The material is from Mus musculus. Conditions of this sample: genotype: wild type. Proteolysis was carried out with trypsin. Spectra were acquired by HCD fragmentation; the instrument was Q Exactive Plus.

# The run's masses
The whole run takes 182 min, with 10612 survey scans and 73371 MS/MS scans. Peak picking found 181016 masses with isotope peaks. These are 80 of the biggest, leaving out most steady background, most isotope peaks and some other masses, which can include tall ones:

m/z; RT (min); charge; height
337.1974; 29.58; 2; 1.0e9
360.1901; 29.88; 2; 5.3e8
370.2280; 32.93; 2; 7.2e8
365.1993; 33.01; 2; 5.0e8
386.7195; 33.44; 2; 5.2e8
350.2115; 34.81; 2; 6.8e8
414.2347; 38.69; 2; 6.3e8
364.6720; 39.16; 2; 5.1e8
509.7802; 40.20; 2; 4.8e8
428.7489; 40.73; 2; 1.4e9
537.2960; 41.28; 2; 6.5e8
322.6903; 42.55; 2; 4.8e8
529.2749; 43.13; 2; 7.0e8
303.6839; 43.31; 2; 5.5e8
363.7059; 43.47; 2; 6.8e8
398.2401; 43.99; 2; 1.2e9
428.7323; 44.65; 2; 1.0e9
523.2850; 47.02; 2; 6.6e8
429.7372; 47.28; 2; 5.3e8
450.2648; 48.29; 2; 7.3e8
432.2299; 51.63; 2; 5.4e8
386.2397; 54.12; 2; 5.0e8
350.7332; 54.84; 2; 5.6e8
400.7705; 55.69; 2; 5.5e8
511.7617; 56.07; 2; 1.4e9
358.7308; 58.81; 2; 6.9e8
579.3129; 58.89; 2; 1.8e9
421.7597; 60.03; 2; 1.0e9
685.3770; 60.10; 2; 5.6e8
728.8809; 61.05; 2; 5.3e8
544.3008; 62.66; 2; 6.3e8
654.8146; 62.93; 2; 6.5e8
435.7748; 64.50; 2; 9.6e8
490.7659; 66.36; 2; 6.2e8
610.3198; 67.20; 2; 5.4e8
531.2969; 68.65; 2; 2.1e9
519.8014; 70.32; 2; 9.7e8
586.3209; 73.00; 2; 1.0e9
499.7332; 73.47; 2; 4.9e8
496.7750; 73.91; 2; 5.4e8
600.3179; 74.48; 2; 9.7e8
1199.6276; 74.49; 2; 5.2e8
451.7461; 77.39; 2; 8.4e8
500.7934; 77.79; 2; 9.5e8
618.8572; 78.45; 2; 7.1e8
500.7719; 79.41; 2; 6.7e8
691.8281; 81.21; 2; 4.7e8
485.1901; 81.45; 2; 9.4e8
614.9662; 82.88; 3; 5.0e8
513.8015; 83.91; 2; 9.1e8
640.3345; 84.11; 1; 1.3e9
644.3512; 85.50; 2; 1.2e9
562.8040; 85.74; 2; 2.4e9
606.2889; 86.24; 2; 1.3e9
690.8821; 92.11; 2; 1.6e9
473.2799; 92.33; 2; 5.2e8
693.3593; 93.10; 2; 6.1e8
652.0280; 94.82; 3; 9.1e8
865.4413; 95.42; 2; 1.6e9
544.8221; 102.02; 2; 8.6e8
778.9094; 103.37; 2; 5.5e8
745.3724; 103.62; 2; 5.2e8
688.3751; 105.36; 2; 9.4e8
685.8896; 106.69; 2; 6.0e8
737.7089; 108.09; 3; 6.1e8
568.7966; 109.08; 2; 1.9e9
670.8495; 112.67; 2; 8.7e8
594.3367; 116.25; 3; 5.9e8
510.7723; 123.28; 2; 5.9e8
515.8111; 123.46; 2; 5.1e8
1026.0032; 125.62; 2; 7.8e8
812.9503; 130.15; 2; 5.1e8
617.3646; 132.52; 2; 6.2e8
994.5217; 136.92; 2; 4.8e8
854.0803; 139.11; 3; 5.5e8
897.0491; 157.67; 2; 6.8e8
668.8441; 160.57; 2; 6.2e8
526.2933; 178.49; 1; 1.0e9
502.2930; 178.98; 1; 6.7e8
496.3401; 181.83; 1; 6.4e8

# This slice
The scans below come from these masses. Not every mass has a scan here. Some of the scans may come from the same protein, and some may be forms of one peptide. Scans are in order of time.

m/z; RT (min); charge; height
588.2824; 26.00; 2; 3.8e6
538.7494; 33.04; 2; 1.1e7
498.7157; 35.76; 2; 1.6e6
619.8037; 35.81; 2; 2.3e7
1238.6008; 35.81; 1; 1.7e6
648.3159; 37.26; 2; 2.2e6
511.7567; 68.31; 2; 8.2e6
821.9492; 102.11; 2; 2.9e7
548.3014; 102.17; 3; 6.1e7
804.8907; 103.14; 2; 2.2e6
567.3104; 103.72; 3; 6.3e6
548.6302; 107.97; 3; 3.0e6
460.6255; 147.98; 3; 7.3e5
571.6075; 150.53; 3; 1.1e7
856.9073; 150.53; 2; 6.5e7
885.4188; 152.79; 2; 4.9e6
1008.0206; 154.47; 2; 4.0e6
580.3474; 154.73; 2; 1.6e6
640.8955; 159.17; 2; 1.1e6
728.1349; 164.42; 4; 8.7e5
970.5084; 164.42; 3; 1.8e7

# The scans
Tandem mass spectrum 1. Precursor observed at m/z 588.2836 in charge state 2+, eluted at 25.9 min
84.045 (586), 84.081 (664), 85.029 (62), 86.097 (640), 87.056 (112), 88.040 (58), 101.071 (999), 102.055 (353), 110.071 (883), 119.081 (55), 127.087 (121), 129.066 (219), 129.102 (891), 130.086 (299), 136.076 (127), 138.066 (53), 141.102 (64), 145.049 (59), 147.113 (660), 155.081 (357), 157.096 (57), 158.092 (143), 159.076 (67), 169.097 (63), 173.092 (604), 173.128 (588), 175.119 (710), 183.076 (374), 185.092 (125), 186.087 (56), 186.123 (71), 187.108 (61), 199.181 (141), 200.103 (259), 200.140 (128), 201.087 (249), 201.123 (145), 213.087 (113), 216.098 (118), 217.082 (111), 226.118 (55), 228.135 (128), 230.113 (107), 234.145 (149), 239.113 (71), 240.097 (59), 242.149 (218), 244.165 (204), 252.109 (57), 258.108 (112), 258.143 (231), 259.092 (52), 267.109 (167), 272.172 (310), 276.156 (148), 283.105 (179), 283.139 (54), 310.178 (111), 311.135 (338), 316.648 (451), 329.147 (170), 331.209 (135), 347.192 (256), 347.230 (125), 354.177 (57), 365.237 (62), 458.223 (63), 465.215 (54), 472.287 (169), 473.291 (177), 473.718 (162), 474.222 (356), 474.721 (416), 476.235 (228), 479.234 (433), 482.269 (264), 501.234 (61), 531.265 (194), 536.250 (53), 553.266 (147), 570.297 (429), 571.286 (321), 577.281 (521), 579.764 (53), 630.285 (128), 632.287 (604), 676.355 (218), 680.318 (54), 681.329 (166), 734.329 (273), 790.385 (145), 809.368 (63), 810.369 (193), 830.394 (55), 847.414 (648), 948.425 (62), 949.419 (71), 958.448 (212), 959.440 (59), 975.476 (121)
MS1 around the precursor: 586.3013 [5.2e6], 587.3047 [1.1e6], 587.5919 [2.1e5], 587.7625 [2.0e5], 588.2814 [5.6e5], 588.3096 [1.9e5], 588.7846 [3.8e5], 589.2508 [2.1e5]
Peak labels: {"147.113": "y1", "276.156": "y2", "347.192": "y3", "476.235": "y4", "577.281": "y5", "676.355": "y6", "790.385": "y7", "847.414": "y8", "975.476": "y9", "201.087": "b2", "329.147": "b3", "129.102": "y1-H2O", "130.086": "y1-NH3", "258.143": "y2-H2O", "458.223": "y4-H2O", "830.394": "y8-NH3", "958.448": "y9-NH3", "479.234": "y9-H2O^2+", "183.076": "b2-H2O", "311.135": "b3-H2O", "102.055": "a1", "173.092": "a2", "579.764": "prec-NH3^2+", "84.045": "immonium E-H2O", "84.081": "immonium K-NH3", "87.056": "immonium N", "101.071": "immonium Q"}
Proposed sequence: EAQGNVTEAEK (very high, 99%)

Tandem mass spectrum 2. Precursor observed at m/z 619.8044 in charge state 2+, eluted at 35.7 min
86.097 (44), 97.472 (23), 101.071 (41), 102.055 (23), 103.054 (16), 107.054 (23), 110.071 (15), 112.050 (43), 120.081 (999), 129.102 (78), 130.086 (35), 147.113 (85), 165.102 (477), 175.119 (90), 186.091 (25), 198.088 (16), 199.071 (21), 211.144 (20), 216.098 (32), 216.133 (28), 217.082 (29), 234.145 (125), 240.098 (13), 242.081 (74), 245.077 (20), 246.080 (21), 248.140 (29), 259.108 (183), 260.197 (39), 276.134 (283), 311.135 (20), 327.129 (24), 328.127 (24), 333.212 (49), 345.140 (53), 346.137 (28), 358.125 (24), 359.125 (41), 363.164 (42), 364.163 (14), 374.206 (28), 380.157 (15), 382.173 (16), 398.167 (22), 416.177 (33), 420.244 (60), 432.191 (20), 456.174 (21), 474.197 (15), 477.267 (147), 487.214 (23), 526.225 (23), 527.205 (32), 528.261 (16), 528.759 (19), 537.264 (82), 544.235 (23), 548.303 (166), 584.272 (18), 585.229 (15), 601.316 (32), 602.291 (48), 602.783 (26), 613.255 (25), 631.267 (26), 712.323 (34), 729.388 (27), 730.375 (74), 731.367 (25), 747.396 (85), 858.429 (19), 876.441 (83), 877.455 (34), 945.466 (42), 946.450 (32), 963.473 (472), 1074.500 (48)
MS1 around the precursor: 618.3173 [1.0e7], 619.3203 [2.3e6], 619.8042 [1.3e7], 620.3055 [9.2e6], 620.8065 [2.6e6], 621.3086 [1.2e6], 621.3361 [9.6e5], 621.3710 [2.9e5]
Peak labels: {"147.113": "y1", "234.145": "y2", "333.212": "y3", "420.244": "y4", "477.267": "y5", "548.303": "y6", "747.396": "y8", "374.206": "y8^2+", "876.441": "y9", "963.473": "y10", "276.134": "b2", "363.164": "b3", "129.102": "y1-H2O", "130.086": "y1-NH3", "216.133": "y2-H2O", "729.388": "y8-H2O", "730.375": "y8-NH3", "858.429": "y9-H2O", "945.466": "y10-H2O", "946.450": "y10-NH3", "537.264": "y11-H2O^2+", "259.108": "b2-NH3", "346.137": "b3-NH3", "474.197": "b4-H2O", "248.140": "a2", "198.088": "int. QS-H2O", "199.071": "int. SE-H2O", "216.098": "int. QS", "217.082": "int. SE", "327.129": "int. QSE-H2O", "345.140": "int. QSE", "416.177": "int. SEQA", "101.071": "immonium Q", "102.055": "immonium E", "120.081": "immonium F"}
Proposed sequence: FQSEQAAGSVSK (very high, 99%)

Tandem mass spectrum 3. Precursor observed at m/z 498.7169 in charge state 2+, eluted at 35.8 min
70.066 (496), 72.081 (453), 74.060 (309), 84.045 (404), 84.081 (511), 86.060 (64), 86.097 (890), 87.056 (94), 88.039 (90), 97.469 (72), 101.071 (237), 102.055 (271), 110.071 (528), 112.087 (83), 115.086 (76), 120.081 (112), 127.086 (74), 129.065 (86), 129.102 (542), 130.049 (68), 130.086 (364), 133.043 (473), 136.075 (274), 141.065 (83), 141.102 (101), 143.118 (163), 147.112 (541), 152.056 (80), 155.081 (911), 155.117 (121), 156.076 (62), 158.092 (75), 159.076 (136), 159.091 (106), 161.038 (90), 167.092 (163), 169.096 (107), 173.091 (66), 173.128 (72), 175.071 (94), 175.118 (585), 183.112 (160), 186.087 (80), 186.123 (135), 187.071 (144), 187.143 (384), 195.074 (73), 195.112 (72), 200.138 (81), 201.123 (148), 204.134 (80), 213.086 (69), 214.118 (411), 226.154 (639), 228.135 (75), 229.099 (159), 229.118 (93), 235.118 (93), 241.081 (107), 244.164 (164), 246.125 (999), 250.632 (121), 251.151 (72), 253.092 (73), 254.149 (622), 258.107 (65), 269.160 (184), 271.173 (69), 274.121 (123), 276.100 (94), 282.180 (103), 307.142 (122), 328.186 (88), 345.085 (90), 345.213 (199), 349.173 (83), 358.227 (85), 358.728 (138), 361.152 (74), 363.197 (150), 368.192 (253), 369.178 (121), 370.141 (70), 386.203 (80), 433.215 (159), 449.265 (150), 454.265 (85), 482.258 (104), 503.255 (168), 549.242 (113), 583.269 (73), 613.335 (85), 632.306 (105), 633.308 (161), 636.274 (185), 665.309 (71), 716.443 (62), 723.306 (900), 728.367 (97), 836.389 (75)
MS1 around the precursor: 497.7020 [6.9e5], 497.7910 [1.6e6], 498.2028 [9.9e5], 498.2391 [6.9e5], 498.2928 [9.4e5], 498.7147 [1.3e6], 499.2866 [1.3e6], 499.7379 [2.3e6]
Peak labels: {"175.118": "y1", "549.242": "y4", "636.274": "y5", "723.306": "y6", "836.389": "y7", "274.121": "b2", "361.152": "b3", "158.092": "y1-NH3", "133.043": "a1", "246.125": "a2", "72.081": "immonium V", "86.097": "immonium L/I", "88.039": "immonium D", "112.087": "immonium R-NH3"}
Proposed sequence: C[Carbamidomethyl]LSSC[Carbamidomethyl]VDR (moderate, 80%)

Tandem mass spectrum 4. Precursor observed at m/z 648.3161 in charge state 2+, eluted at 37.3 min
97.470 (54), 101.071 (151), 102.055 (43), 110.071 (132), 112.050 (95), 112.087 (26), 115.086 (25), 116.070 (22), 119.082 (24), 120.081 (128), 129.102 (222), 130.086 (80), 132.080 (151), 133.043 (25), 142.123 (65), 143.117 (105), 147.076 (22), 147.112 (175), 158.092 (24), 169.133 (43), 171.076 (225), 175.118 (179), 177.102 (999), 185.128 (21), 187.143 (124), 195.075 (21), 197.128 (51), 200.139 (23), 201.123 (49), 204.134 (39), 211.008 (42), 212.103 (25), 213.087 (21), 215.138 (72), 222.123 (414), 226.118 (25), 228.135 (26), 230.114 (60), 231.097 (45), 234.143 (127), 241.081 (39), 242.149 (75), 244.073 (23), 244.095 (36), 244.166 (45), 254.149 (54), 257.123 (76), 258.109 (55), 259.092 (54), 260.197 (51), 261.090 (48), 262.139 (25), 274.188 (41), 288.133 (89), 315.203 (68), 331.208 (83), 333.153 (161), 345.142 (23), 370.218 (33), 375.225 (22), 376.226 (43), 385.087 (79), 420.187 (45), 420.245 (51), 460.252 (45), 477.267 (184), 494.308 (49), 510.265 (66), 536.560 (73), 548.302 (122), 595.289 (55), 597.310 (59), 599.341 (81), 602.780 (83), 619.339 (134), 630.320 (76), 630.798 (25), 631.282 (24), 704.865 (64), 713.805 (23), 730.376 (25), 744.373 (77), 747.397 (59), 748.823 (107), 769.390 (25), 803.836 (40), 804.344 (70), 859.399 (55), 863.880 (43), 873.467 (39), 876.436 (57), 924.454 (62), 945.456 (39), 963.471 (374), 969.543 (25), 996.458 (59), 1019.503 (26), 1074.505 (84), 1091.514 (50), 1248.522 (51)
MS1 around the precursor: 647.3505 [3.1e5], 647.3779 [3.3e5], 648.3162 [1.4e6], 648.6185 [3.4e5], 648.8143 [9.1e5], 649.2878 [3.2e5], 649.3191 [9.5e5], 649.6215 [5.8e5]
Compared with scan 2, the neutral mass is about 57.02 Da heavier. The peaks in common include that scan's y1, y2, y4, y5, y6, y8, y9 and y10. Shifted by that mass: that scan's b2 to 333.153, b3 to 420.187.
Peak labels: {"147.112": "y1", "234.143": "y2", "420.245": "y4", "477.267": "y5", "548.302": "y6", "619.339": "y7", "747.397": "y8", "876.436": "y9", "963.471": "y10", "333.153": "b2", "420.187": "b3", "129.102": "y1-H2O", "130.086": "y1-NH3", "315.203": "y3-H2O", "730.376": "y8-NH3", "945.456": "y10-H2O", "1074.505": "y11-NH3", "177.102": "a1", "101.071": "immonium Q", "102.055": "immonium E", "120.081": "immonium F"}
Proposed sequence: [Carbamidomethyl]-FQSEQAAGSVSK (moderate, 70%)

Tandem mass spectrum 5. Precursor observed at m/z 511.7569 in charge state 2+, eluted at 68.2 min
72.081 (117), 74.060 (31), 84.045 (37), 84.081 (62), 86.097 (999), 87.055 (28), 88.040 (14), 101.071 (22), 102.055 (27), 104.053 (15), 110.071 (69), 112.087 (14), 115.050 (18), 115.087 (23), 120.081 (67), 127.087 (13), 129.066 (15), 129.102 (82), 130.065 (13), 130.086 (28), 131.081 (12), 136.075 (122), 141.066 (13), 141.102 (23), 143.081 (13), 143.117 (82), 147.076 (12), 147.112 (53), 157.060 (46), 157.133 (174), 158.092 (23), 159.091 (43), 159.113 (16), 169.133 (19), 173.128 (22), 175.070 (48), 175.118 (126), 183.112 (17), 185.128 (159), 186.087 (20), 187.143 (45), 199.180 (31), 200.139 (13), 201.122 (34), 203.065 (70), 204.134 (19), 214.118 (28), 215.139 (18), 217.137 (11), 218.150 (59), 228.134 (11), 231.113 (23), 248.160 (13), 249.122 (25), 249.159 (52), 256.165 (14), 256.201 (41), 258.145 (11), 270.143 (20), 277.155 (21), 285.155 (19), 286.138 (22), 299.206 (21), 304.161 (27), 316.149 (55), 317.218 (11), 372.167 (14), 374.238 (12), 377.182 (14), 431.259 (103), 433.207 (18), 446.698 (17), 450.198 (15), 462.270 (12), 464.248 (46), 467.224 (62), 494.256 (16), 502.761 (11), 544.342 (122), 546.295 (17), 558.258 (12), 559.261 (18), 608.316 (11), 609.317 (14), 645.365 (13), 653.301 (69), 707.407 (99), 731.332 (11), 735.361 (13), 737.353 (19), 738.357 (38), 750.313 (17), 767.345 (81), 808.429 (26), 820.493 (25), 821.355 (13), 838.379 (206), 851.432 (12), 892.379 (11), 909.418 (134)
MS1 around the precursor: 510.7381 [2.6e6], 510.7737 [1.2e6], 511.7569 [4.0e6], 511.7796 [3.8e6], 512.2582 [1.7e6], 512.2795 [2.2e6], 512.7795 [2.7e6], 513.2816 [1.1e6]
Peak labels: {"175.118": "y1", "304.161": "y2", "467.224": "y3", "653.301": "y4", "767.345": "y5", "838.379": "y6", "909.418": "y7", "185.128": "b2", "256.165": "b3", "158.092": "y1-NH3", "450.198": "y3-NH3", "750.313": "y5-NH3", "821.355": "y6-NH3", "446.698": "y7-NH3^2+", "157.133": "a2", "115.087": "int. AA-CO", "143.081": "int. AA", "186.087": "int. AN", "372.167": "int. ANW", "84.045": "immonium E-H2O", "86.097": "immonium L/I", "87.055": "immonium N", "102.055": "immonium E", "112.087": "immonium R-NH3", "136.075": "immonium Y", "159.091": "immonium W"}
Proposed sequence: IAANWYER (very high, 99%)

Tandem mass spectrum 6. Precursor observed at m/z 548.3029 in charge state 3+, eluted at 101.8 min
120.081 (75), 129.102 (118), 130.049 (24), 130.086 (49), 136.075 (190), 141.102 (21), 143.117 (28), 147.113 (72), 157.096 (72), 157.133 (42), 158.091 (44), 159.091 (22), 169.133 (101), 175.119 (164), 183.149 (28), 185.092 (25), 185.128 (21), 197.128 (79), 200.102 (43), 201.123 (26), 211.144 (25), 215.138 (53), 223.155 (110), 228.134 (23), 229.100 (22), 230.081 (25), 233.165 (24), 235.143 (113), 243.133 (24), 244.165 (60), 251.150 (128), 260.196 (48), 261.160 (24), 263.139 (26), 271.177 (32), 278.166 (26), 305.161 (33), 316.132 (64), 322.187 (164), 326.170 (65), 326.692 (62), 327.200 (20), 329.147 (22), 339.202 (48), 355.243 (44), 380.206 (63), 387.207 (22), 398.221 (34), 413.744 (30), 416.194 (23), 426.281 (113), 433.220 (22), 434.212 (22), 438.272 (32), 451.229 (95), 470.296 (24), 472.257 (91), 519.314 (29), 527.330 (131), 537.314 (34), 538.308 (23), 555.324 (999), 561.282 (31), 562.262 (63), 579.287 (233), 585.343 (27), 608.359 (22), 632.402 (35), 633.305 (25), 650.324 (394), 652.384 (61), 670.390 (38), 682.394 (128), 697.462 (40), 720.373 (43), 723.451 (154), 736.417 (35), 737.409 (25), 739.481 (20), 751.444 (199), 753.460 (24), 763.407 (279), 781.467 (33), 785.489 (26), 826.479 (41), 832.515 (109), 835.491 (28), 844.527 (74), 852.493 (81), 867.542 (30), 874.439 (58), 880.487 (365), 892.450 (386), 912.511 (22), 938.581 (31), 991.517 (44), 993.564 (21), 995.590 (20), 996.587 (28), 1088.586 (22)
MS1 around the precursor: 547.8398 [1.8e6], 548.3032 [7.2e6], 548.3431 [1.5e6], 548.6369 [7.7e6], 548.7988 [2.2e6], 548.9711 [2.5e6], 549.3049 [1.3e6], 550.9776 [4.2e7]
Peak labels: {"175.119": "y1", "322.187": "y2", "451.229": "y3", "579.287": "y4", "650.324": "y5", "763.407": "y6", "892.450": "y7", "991.517": "y8", "355.243": "b3", "426.281": "b4", "555.324": "b5", "278.166": "b5^2+", "326.692": "b6^2+", "751.444": "b7", "880.487": "b8", "993.564": "b9", "158.091": "y1-NH3", "305.161": "y2-NH3", "433.220": "y3-H2O", "561.282": "y4-H2O", "562.262": "y4-NH3", "874.439": "y7-H2O", "120.081": "b2-NH3^2+", "537.314": "b5-H2O", "527.330": "a5", "723.451": "a7", "852.493": "a8", "157.133": "int. LA-CO", "169.133": "int. PV-CO", "185.128": "int. LA", "197.128": "int. PV", "200.102": "int. AQ", "215.138": "int. EL-CO", "243.133": "int. EL", "326.170": "int. EPV", "329.147": "int. AQE"}
Proposed sequence: RVVAEPVELAQEFR (very high, 99%)

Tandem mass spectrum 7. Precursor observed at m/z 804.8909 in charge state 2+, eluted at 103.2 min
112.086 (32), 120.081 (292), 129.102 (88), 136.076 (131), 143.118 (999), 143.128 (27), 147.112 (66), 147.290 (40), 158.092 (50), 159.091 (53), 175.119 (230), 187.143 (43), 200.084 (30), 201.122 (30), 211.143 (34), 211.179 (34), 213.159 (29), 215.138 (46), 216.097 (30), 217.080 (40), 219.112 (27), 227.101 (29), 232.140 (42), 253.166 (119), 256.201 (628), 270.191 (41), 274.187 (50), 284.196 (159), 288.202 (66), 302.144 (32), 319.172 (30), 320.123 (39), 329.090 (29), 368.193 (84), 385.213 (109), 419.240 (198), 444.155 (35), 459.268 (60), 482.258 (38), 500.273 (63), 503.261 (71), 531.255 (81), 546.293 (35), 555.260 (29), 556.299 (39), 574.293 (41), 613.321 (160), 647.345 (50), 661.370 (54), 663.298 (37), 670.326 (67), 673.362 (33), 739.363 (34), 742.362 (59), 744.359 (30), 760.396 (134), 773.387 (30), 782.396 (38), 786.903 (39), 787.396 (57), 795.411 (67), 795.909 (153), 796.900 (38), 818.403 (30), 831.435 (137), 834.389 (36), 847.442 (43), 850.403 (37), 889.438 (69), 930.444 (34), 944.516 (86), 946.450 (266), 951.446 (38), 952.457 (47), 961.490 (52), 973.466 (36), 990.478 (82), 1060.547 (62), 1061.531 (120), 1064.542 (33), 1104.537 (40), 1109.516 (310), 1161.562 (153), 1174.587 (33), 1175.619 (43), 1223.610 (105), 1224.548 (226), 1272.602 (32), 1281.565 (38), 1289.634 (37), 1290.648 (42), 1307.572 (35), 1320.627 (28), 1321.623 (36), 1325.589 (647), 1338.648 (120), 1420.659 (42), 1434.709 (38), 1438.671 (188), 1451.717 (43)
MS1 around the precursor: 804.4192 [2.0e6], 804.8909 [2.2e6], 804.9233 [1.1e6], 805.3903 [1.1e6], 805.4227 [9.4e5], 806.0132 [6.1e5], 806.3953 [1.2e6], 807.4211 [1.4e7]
Peak labels: {"175.119": "y1", "419.240": "y3", "556.299": "y4", "613.321": "y5", "742.362": "y6", "889.438": "y7", "946.450": "y8", "1109.516": "y9", "555.260": "y9^2+", "1224.548": "y10", "1325.589": "y11", "663.298": "y11^2+", "1438.671": "y12", "284.196": "b2", "500.273": "b4", "158.092": "y1-NH3", "1307.572": "y11-H2O", "1420.659": "y12-H2O", "482.258": "b4-H2O", "143.118": "a1", "256.201": "a2", "187.143": "int. LT-CO", "215.138": "int. LT", "217.080": "int. TD", "112.086": "immonium R-NH3", "120.081": "immonium F", "136.076": "immonium Y"}
Proposed sequence: [Carbamidomethyl]-ILTDYGFEGHPFR (moderate, 75%)

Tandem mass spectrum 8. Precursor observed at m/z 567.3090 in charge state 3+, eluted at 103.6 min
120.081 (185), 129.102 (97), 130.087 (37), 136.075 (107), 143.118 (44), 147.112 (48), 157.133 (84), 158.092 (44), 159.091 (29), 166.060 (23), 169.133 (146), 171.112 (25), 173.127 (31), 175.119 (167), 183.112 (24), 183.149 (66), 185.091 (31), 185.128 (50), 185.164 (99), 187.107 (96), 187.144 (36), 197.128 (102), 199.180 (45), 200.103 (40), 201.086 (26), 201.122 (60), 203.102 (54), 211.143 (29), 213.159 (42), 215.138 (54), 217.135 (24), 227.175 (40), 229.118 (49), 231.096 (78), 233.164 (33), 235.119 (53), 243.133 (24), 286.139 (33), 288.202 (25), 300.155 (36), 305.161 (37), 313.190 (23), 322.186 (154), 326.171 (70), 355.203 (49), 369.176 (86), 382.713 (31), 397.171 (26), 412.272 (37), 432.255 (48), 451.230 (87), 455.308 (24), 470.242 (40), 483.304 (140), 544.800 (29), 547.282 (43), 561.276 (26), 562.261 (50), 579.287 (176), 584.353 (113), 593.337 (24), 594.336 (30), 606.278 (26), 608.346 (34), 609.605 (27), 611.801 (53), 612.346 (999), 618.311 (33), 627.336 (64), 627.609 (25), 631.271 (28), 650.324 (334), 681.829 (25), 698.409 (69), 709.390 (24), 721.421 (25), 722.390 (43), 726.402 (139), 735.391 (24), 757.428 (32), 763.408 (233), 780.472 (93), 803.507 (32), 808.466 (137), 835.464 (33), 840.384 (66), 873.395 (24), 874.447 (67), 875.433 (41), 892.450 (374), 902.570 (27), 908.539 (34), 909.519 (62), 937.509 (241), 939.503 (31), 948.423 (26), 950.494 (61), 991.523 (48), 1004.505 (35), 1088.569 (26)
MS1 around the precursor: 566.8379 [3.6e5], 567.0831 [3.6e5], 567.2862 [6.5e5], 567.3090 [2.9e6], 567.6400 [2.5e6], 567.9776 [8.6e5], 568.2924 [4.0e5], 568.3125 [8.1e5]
Compared with scan 6, this peptide measures about 57.02 Da heavier. The peaks in common include scan 6's y1, y2, y3, y4, y5, y6, y7 and y8. Shifted by that mass, divided by the ion's charge: that scan's b4 to 483.304, b5 to 612.346, b6^2+ to 355.203, b7 to 808.466, b8 to 937.509.
Peak labels: {"175.119": "y1", "322.186": "y2", "451.230": "y3", "579.287": "y4", "650.324": "y5", "763.408": "y6", "892.450": "y7", "991.523": "y8", "1088.569": "y9", "483.304": "b4", "612.346": "b5", "355.203": "b6^2+", "808.466": "b7", "937.509": "b8", "158.092": "y1-NH3", "305.161": "y2-NH3", "561.276": "y4-H2O", "562.261": "y4-NH3", "874.447": "y7-H2O", "735.391": "y13-NH3^2+", "594.336": "b5-H2O", "455.308": "a4", "584.353": "a5", "780.472": "a7", "909.519": "a8", "143.118": "int. VA-CO", "157.133": "int. LA-CO", "169.133": "int. PV-CO", "171.112": "int. VA", "185.128": "int. LA", "197.128": "int. PV", "200.103": "int. AQ", "201.086": "int. AE", "201.122": "int. VE-CO", "215.138": "int. EL-CO", "229.118": "int. VE", "243.133": "int. EL", "300.155": "int. VAE", "326.171": "int. EPV", "120.081": "immonium F"}
Proposed sequence: [Carbamidomethyl]-RVVAEPVELAQEFR (moderate, 70%)

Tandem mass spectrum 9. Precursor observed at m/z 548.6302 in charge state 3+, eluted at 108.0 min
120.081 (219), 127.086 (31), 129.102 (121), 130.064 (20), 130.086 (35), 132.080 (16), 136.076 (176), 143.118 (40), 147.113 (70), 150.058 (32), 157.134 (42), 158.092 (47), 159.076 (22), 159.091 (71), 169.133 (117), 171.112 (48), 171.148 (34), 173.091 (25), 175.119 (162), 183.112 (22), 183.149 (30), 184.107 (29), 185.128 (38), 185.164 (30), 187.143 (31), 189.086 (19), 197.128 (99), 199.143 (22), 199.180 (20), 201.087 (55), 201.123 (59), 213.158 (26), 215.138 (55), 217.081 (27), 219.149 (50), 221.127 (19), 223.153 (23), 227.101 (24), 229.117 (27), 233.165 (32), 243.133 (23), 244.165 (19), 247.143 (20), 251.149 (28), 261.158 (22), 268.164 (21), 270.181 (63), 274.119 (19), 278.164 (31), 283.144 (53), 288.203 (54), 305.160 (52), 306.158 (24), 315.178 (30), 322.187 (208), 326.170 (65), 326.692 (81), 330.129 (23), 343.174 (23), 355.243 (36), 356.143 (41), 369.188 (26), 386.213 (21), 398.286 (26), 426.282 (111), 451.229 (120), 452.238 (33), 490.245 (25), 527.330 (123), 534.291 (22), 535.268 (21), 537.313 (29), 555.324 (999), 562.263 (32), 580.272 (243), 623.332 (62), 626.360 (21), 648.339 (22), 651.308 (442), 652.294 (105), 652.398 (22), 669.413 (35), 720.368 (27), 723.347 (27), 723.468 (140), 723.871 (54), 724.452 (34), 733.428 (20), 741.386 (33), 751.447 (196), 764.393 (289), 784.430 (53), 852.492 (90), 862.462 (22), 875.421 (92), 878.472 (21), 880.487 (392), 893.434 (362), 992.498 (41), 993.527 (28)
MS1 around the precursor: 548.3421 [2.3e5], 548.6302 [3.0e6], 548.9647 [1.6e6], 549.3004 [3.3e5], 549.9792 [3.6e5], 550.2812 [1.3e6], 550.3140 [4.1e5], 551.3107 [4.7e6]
Relative to scan 6, this peptide measures about 0.98 Da heavier. The peaks in common include scan 6's b5, b5^2+, b6^2+, b7, b8, y1, y2 and y3. Shifted by that mass: that scan's y4 to 580.272, y5 to 651.308, y6 to 764.393, y7 to 893.434, y8 to 992.498.
Peak labels: {"175.119": "y1", "322.187": "y2", "451.229": "y3", "580.272": "y4", "651.308": "y5", "764.393": "y6", "893.434": "y7", "992.498": "y8", "355.243": "b3", "426.282": "b4", "555.324": "b5", "278.164": "b5^2+", "326.692": "b6^2+", "751.447": "b7", "880.487": "b8", "158.092": "y1-NH3", "305.160": "y2-NH3", "562.263": "y4-H2O", "875.421": "y7-H2O", "120.081": "b2-NH3^2+", "537.313": "b5-H2O", "733.428": "b7-H2O", "398.286": "a4", "527.330": "a5", "852.492": "a8", "143.118": "int. VA-CO", "157.134": "int. LA-CO", "169.133": "int. PV-CO", "171.112": "int. VA", "171.148": "int. VV-CO", "173.091": "int. AE-CO", "185.128": "int. LA", "197.128": "int. PV", "199.143": "int. VV", "201.087": "int. AE", "201.123": "int. VE-CO", "215.138": "int. EL-CO", "227.101": "int. EP", "229.117": "int. VE", "243.133": "int. EL", "270.181": "int. VVA", "326.170": "int. EPV", "330.129": "int. AQ[Deamidated]E"}
Proposed sequence: RVVAEPVELAQ[Deamidated]EFR (very high, 99%)

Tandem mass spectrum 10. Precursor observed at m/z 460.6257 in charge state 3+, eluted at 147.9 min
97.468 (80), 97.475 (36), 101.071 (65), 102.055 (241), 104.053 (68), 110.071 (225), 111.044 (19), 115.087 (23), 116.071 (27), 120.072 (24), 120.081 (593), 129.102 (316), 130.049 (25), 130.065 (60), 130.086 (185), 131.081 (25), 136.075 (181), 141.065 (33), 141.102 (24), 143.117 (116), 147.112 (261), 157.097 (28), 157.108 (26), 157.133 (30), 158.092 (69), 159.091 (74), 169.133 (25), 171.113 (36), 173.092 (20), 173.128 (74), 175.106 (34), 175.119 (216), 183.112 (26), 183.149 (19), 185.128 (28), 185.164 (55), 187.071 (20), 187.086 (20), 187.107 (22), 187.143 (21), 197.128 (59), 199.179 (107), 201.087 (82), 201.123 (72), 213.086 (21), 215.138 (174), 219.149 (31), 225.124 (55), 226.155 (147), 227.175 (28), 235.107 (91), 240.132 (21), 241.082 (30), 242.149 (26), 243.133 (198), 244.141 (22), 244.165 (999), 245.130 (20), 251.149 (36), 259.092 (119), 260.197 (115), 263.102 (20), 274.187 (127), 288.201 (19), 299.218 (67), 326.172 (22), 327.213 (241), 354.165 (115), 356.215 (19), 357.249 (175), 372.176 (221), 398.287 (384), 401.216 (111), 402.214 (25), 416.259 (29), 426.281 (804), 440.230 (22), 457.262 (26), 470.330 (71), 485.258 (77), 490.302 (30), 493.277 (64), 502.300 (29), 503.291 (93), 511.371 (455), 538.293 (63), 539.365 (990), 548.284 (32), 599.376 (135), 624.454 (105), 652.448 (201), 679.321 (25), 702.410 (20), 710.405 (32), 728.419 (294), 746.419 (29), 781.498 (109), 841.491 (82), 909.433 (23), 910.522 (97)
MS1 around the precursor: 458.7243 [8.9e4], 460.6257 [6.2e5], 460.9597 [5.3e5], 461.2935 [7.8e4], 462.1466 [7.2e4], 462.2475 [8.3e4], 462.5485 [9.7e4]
Peak labels: {"147.112": "y1", "244.165": "y2", "357.249": "y3", "470.330": "y4", "599.376": "y5", "728.419": "y6", "327.213": "b3", "426.281": "b4", "539.365": "b5", "652.448": "b6", "781.498": "b7", "129.102": "y1-H2O", "130.086": "y1-NH3", "226.155": "y2-H2O", "710.405": "y6-H2O", "299.218": "a3", "398.287": "a4", "511.371": "a5", "624.454": "a6", "143.117": "int. GI-CO", "171.113": "int. GI", "199.179": "int. LL-CO", "215.138": "int. LE-CO", "225.124": "int. LE-H2O", "227.175": "int. LL", "241.082": "int. EE-H2O", "243.133": "int. LE", "259.092": "int. EE", "354.165": "int. LEE-H2O", "356.215": "int. LLE", "372.176": "int. LEE", "485.258": "int. LLEE", "102.055": "immonium E"}
Proposed sequence: RGIVLLEELLPK (very high, 99%)

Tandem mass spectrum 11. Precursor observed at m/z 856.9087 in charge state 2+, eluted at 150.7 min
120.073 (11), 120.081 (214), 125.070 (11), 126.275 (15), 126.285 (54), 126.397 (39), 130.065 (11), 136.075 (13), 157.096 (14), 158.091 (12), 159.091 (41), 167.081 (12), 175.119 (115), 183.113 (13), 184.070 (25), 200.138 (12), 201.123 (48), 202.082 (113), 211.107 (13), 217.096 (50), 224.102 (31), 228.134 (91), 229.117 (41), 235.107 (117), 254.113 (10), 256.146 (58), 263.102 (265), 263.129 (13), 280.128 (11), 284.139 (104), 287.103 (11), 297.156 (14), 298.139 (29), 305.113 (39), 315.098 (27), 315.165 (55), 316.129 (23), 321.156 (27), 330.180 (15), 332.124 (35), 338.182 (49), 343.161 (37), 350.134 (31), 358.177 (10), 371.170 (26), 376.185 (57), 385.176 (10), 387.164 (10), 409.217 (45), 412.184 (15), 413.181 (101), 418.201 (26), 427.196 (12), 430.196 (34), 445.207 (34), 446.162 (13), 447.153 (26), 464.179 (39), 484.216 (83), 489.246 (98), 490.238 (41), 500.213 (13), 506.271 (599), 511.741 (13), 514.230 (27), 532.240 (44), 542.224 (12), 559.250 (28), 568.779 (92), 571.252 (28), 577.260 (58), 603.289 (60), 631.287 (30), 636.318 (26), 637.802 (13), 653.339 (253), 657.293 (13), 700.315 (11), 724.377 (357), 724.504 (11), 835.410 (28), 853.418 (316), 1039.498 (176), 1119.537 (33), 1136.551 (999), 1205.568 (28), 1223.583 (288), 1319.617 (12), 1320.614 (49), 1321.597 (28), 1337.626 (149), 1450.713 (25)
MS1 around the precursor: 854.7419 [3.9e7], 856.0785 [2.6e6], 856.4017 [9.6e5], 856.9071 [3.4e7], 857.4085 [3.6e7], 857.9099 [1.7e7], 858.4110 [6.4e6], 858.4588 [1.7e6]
Peak labels: {"175.119": "y1", "338.182": "y2", "409.217": "y3", "506.271": "y4", "653.339": "y5", "724.377": "y6", "853.418": "y7", "1039.498": "y8", "1136.551": "y9", "568.779": "y9^2+", "1223.583": "y10", "1337.626": "y11", "1450.713": "y12", "263.102": "b2", "376.185": "b3", "577.260": "b5", "158.091": "y1-NH3", "321.156": "y2-NH3", "489.246": "y4-NH3", "636.318": "y5-NH3", "835.410": "y7-H2O", "511.741": "y8-NH3^2+", "1205.568": "y10-H2O", "603.289": "y10-H2O^2+", "1319.617": "y11-H2O", "358.177": "b3-H2O", "559.250": "b5-H2O", "657.293": "b6-NH3", "235.107": "a2", "184.070": "int. NS-H2O", "200.138": "int. LN-CO", "201.123": "int. DL-CO", "202.082": "int. NS", "228.134": "int. LN", "229.117": "int. DL", "256.146": "int. PW-CO", "284.139": "int. PW", "297.156": "int. LNS-H2O", "315.165": "int. LNS", "316.129": "int. WE", "343.161": "int. DLN", "371.170": "int. SPW", "387.164": "int. WEA", "413.181": "int. PWE", "430.196": "int. DLNS", "445.207": "int. EAFP", "484.216": "int. PWEA", "500.213": "int. SPWE", "631.287": "int. PWEAF", "120.081": "immonium F", "136.075": "immonium Y", "159.091": "immonium W"}
Proposed sequence: FDLNSPWEAFPAYR (very high, 99%)

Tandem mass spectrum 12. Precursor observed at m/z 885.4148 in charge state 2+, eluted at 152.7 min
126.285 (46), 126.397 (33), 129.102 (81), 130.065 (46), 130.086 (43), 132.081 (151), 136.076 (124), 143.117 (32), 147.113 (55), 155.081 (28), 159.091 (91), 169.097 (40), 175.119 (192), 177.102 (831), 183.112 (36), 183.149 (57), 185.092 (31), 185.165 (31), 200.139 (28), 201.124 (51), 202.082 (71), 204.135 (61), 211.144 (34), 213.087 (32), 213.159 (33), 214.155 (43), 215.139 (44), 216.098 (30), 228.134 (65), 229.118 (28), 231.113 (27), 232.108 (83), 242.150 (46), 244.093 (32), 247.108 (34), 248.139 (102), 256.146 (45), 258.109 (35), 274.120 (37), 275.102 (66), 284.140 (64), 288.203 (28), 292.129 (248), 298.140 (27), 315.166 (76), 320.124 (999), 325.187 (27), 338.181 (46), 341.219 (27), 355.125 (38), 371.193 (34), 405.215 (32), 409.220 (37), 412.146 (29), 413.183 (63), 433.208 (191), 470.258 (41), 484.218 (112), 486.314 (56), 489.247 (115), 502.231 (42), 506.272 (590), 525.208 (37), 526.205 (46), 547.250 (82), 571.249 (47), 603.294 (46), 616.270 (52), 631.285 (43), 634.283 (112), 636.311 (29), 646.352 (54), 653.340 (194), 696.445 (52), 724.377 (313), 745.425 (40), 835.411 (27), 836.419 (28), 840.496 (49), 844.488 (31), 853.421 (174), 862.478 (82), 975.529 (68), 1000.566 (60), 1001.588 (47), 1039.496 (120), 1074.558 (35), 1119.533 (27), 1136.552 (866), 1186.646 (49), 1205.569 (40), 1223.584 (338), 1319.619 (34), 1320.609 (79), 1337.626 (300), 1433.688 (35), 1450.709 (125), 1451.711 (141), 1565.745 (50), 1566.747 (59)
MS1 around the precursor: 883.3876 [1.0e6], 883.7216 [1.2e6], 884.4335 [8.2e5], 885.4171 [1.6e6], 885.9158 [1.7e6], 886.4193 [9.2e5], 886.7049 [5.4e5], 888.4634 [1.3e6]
Against scan 11, the neutral mass is about 57.01 Da heavier. The peaks in common include scan 11's y5, y6, y7, y8, y9, y10, y11 and y12. Moved by the same mass: scan 11's b3 to 433.208, b5 to 634.283.
Peak labels: {"175.119": "y1", "338.181": "y2", "409.220": "y3", "506.272": "y4", "653.340": "y5", "724.377": "y6", "853.421": "y7", "1039.496": "y8", "1136.552": "y9", "1223.584": "y10", "1337.626": "y11", "1450.709": "y12", "1565.745": "y13", "320.124": "b2", "433.208": "b3", "547.250": "b4", "634.283": "b5", "489.247": "y4-NH3", "636.311": "y5-NH3", "835.411": "y7-H2O", "1119.533": "y9-NH3", "1205.569": "y10-H2O", "603.294": "y10-H2O^2+", "1319.619": "y11-H2O", "1320.609": "y11-NH3", "1433.688": "y12-NH3", "616.270": "b5-H2O", "177.102": "a1", "292.129": "a2", "405.215": "a3", "169.097": "int. PA", "185.092": "int. SP", "200.139": "int. LN-CO", "201.124": "int. DL-CO", "202.082": "int. NS", "228.134": "int. LN", "229.118": "int. DL", "256.146": "int. PW-CO", "284.140": "int. PW", "315.166": "int. LNS", "413.183": "int. PWE", "484.218": "int. PWEA", "631.285": "int. PWEAF", "136.076": "immonium Y", "159.091": "immonium W", "836.419": "y7-H2O isotope", "1451.711": "y12 isotope", "1566.747": "y13 isotope"}
Proposed sequence: [Carbamidomethyl]-FDLNSPWEAFPAYR (high, 90%)

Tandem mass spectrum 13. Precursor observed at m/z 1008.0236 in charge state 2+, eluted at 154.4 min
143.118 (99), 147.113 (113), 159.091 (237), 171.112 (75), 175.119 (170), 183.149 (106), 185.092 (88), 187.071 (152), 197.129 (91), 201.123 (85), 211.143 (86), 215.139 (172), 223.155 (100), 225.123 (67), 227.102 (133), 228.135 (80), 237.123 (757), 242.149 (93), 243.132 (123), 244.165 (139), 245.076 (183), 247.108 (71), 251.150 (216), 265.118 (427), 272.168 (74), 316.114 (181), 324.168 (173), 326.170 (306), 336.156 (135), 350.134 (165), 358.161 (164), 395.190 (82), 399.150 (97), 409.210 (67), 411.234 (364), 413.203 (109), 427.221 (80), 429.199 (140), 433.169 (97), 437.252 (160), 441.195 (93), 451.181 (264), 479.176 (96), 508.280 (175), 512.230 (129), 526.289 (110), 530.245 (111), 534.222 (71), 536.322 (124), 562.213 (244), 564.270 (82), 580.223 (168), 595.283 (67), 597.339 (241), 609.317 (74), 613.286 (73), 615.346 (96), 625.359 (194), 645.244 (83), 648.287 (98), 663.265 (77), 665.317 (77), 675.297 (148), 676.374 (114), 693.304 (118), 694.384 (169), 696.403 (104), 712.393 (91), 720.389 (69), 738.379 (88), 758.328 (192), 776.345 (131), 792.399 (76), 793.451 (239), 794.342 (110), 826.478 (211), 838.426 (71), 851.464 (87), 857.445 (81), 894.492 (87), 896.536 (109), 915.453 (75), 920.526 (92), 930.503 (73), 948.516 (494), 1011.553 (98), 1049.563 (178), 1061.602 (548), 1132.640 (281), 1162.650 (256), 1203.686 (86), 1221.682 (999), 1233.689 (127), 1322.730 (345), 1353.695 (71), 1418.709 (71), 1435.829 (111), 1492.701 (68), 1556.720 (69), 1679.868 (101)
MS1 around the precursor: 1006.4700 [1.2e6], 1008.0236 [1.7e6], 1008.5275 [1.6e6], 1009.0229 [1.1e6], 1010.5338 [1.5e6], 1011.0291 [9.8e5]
Peak labels: {"411.234": "y4", "597.339": "y6", "696.403": "y7", "896.536": "y9", "1011.553": "y10", "1221.682": "y12", "1322.730": "y13", "1435.829": "y14", "1679.868": "y16", "265.118": "b2", "336.156": "b3", "451.181": "b4", "580.223": "b5", "693.304": "b6", "794.342": "b7", "1418.709": "b13", "1203.686": "y12-H2O", "247.108": "b2-H2O", "433.169": "b4-H2O", "562.213": "b5-H2O", "675.297": "b6-H2O", "776.345": "b7-H2O", "237.123": "a2", "665.317": "a6", "316.114": "int. ADE", "324.168": "int. SVH", "326.170": "int. PID", "350.134": "int. YAD", "358.161": "int. DEL", "413.203": "int. PIDS", "427.221": "int. TPID", "429.199": "int. ADEL", "437.252": "int. SVHI", "479.176": "int. YADE", "526.289": "int. PIDSI", "625.359": "int. PIDSIV"}
Proposed sequence: TYADELTPIDSIVSVHIAA (very high, 99%)

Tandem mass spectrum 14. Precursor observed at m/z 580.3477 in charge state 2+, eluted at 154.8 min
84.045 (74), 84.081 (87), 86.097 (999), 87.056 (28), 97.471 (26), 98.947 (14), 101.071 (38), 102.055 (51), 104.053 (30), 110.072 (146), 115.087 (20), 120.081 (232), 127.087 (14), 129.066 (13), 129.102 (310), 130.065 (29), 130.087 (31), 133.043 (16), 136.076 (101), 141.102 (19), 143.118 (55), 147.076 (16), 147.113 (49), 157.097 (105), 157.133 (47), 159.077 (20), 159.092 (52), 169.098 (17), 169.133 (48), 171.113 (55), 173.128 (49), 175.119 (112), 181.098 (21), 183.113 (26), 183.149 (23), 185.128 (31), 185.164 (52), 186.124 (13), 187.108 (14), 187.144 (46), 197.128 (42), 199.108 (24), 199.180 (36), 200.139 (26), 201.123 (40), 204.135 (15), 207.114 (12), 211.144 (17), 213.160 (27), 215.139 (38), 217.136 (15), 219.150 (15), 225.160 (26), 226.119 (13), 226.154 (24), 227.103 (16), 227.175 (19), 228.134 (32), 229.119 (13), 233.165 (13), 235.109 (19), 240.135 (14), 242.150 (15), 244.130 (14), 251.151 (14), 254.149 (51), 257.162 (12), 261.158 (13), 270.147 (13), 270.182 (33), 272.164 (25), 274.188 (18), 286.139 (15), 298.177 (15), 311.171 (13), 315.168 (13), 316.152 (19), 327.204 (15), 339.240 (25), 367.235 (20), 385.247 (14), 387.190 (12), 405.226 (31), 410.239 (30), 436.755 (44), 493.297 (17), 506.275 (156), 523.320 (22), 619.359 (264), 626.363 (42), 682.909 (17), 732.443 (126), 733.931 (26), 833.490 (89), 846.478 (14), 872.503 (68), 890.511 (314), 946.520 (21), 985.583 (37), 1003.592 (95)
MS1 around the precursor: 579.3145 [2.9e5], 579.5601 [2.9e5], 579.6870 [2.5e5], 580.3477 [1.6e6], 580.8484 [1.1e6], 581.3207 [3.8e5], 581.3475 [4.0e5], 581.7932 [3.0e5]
Peak labels: {"175.119": "y1", "274.188": "y2", "405.226": "y3", "506.275": "y4", "619.359": "y5", "732.443": "y6", "833.490": "y7", "890.511": "y8", "1003.592": "y9", "157.097": "b2", "270.182": "b3", "327.204": "b4", "985.583": "b10", "257.162": "y2-NH3", "872.503": "y8-H2O", "436.755": "y8-H2O^2+", "493.297": "y9-H2O^2+", "410.239": "b5-H2O", "523.320": "b6-H2O", "129.102": "a2", "143.118": "int. LG-CO", "159.077": "int. GT", "171.113": "int. LG", "185.164": "int. VL-CO", "187.144": "int. TI-CO", "197.128": "int. TI-H2O", "199.180": "int. IL-CO", "213.160": "int. VL", "215.139": "int. TI", "227.175": "int. IL", "385.247": "int. LGTI", "86.097": "immonium L/I", "104.053": "immonium M"}
Proposed sequence: GVLGTILTMVR (very high, 99%)

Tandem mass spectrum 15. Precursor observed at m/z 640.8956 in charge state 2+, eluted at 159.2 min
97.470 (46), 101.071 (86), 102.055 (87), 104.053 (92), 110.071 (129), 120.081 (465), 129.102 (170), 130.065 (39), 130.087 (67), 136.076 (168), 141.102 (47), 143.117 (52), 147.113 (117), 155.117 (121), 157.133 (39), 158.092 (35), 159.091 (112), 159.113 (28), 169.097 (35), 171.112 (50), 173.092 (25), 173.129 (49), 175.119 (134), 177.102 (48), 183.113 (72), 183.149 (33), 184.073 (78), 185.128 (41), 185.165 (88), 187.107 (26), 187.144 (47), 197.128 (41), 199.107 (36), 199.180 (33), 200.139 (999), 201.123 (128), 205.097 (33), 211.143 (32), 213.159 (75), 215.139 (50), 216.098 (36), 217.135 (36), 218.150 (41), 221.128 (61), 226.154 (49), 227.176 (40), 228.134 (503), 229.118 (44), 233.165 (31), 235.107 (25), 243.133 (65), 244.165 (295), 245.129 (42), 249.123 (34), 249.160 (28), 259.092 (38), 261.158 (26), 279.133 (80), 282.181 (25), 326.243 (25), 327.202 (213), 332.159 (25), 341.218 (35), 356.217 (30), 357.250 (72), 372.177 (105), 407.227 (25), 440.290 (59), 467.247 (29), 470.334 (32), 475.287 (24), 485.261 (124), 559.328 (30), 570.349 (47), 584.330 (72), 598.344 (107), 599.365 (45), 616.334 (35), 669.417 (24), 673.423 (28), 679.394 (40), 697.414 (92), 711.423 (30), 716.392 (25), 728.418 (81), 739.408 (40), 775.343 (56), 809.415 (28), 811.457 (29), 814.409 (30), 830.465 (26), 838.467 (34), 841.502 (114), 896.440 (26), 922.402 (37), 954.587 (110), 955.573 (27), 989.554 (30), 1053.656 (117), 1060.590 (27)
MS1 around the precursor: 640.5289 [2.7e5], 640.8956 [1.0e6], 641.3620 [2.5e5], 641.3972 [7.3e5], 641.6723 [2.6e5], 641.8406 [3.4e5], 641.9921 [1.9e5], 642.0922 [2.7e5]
Relative to scan 10, the neutral mass is about 99.08 Da lighter. Shared peaks include scan 10's y1, y2, y3, y4 and y6. Shifted by that mass: that scan's b3 to 228.134 (b2 here), b4 to 327.202 (b3 here), b5 to 440.290 (b4 here).
Peak labels: {"147.113": "y1", "244.165": "y2", "357.250": "y3", "470.334": "y4", "728.418": "y6", "841.502": "y7", "954.587": "y8", "1053.656": "y9", "228.134": "b2", "327.202": "b3", "440.290": "b4", "811.457": "b7", "129.102": "y1-H2O", "130.087": "y1-NH3", "226.154": "y2-H2O", "200.139": "a2", "326.243": "int. IVL", "356.217": "int. LLE", "372.177": "int. LEE", "485.261": "int. LLEE", "102.055": "immonium E"}
Proposed sequence: [Carbamidomethyl]-GIVLLEELLPK (moderate, 70%)

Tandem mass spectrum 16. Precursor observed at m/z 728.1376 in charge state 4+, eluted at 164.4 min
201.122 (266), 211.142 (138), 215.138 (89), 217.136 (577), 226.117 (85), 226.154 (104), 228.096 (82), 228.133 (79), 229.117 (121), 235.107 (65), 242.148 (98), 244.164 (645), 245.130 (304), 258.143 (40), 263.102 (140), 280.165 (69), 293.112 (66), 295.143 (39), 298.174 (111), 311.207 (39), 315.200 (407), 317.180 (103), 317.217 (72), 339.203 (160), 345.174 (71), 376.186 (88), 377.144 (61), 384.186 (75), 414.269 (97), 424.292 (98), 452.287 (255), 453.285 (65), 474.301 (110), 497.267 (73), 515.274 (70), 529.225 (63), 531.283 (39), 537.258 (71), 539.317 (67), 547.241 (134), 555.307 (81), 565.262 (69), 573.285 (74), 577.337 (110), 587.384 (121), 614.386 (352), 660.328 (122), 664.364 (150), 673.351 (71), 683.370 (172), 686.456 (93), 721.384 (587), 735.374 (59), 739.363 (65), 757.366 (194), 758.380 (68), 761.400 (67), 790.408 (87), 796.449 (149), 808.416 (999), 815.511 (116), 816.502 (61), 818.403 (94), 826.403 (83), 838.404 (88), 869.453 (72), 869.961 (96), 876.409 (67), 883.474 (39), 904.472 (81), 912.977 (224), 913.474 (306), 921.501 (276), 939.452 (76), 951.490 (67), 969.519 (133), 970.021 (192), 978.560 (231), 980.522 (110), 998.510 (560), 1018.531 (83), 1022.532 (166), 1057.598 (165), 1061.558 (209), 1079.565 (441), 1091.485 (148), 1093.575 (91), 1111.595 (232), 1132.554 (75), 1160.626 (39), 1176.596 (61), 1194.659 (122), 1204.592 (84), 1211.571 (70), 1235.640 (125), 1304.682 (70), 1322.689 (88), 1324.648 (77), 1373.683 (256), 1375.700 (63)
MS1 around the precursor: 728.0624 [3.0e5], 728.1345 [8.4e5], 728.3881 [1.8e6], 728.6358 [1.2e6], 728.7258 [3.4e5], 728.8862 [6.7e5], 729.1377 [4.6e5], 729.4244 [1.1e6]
Peak labels: {"244.164": "y2", "315.200": "y3", "414.269": "y4", "577.337": "y5", "664.364": "y6", "721.384": "y7", "808.416": "y8", "921.501": "y9", "1079.565": "y11", "1322.689": "y14", "242.148": "b3", "339.203": "b4", "452.287": "b5", "539.317": "b6", "683.370": "b8", "796.449": "b9", "883.474": "b10", "998.510": "b11", "1111.595": "b12", "1373.683": "b14", "226.154": "y2-H2O", "298.174": "y3-NH3", "790.408": "y8-H2O", "904.472": "y9-NH3", "1061.558": "y11-H2O", "531.283": "y11-H2O^2+", "1160.626": "y12-H2O", "1304.682": "y14-H2O", "1093.575": "b12-H2O", "311.207": "a4", "424.292": "a5", "201.122": "int. IS", "211.142": "int. PI", "215.138": "int. LT", "226.117": "int. GAP", "229.117": "int. DL", "235.107": "int. FD-CO", "258.143": "int. SGL", "263.102": "int. FD", "345.174": "int. ISSG", "376.186": "int. DLF", "555.307": "int. PISSGL"}
Proposed sequence: LGAPISSGLSDLFDLTSGVGTLSGSYVAPK (very high, 99%)

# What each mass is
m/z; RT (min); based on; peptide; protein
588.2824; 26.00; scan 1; EAQGNVTEAEK; Ccdc51
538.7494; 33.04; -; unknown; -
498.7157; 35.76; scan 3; C[Carbamidomethyl]LSSC[Carbamidomethyl]VDR (uncertain); Timm8b, if the peptide is right
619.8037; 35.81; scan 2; FQSEQAAGSVSK; Fis1
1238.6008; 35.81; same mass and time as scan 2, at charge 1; FQSEQAAGSVSK; Fis1
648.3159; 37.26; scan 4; [Carbamidomethyl]-FQSEQAAGSVSK (uncertain); Fis1, if the peptide is right
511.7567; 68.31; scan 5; IAANWYER; Ndufs3
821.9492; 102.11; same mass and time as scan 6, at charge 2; RVVAEPVELAQEFR; Ndufs3
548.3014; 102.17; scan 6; RVVAEPVELAQEFR; Ndufs3
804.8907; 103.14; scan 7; [Carbamidomethyl]-ILTDYGFEGHPFR (uncertain); Ndufs3, if the peptide is right
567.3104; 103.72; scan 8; [Carbamidomethyl]-RVVAEPVELAQEFR (uncertain); Ndufs3, if the peptide is right
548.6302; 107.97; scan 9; RVVAEPVELAQ[Deamidated]EFR; Ndufs3
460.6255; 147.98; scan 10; RGIVLLEELLPK; Fis1
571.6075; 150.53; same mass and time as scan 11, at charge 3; FDLNSPWEAFPAYR; Ndufs3
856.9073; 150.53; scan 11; FDLNSPWEAFPAYR; Ndufs3
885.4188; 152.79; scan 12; [Carbamidomethyl]-FDLNSPWEAFPAYR; Ndufs3
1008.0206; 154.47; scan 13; TYADELTPIDSIVSVHIAA; Ndufs3
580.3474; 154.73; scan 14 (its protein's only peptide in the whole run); GVLGTILTMVR; Ucp2 (or a close relative) (rests on one peptide)
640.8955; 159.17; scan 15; [Carbamidomethyl]-GIVLLEELLPK (uncertain); Fis1, if the peptide is right
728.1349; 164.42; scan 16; LGAPISSGLSDLFDLTSGVGTLSGSYVAPK; Ap1b1
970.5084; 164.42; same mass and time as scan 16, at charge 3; LGAPISSGLSDLFDLTSGVGTLSGSYVAPK; Ap1b1

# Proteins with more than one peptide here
- Scans 2 and 10: 2 peptides of Mitochondrial fission 1 protein (Fis1, Q9CQ92). These scans cover residues 21-32 and 53-64 of its 152 residues. Scans 4 and 15 may belong here too.
- Scans 5, 6, 9, 11, 12 and 13: 4 peptides of NADH dehydrogenase [ubiquinone] iron-sulfur protein 3, mitochondrial (Ndufs3, Q9DCT2). These scans cover residues 144-167, 217-230 and 232-245 of its 263 residues. Scans 7 and 8 may belong here too.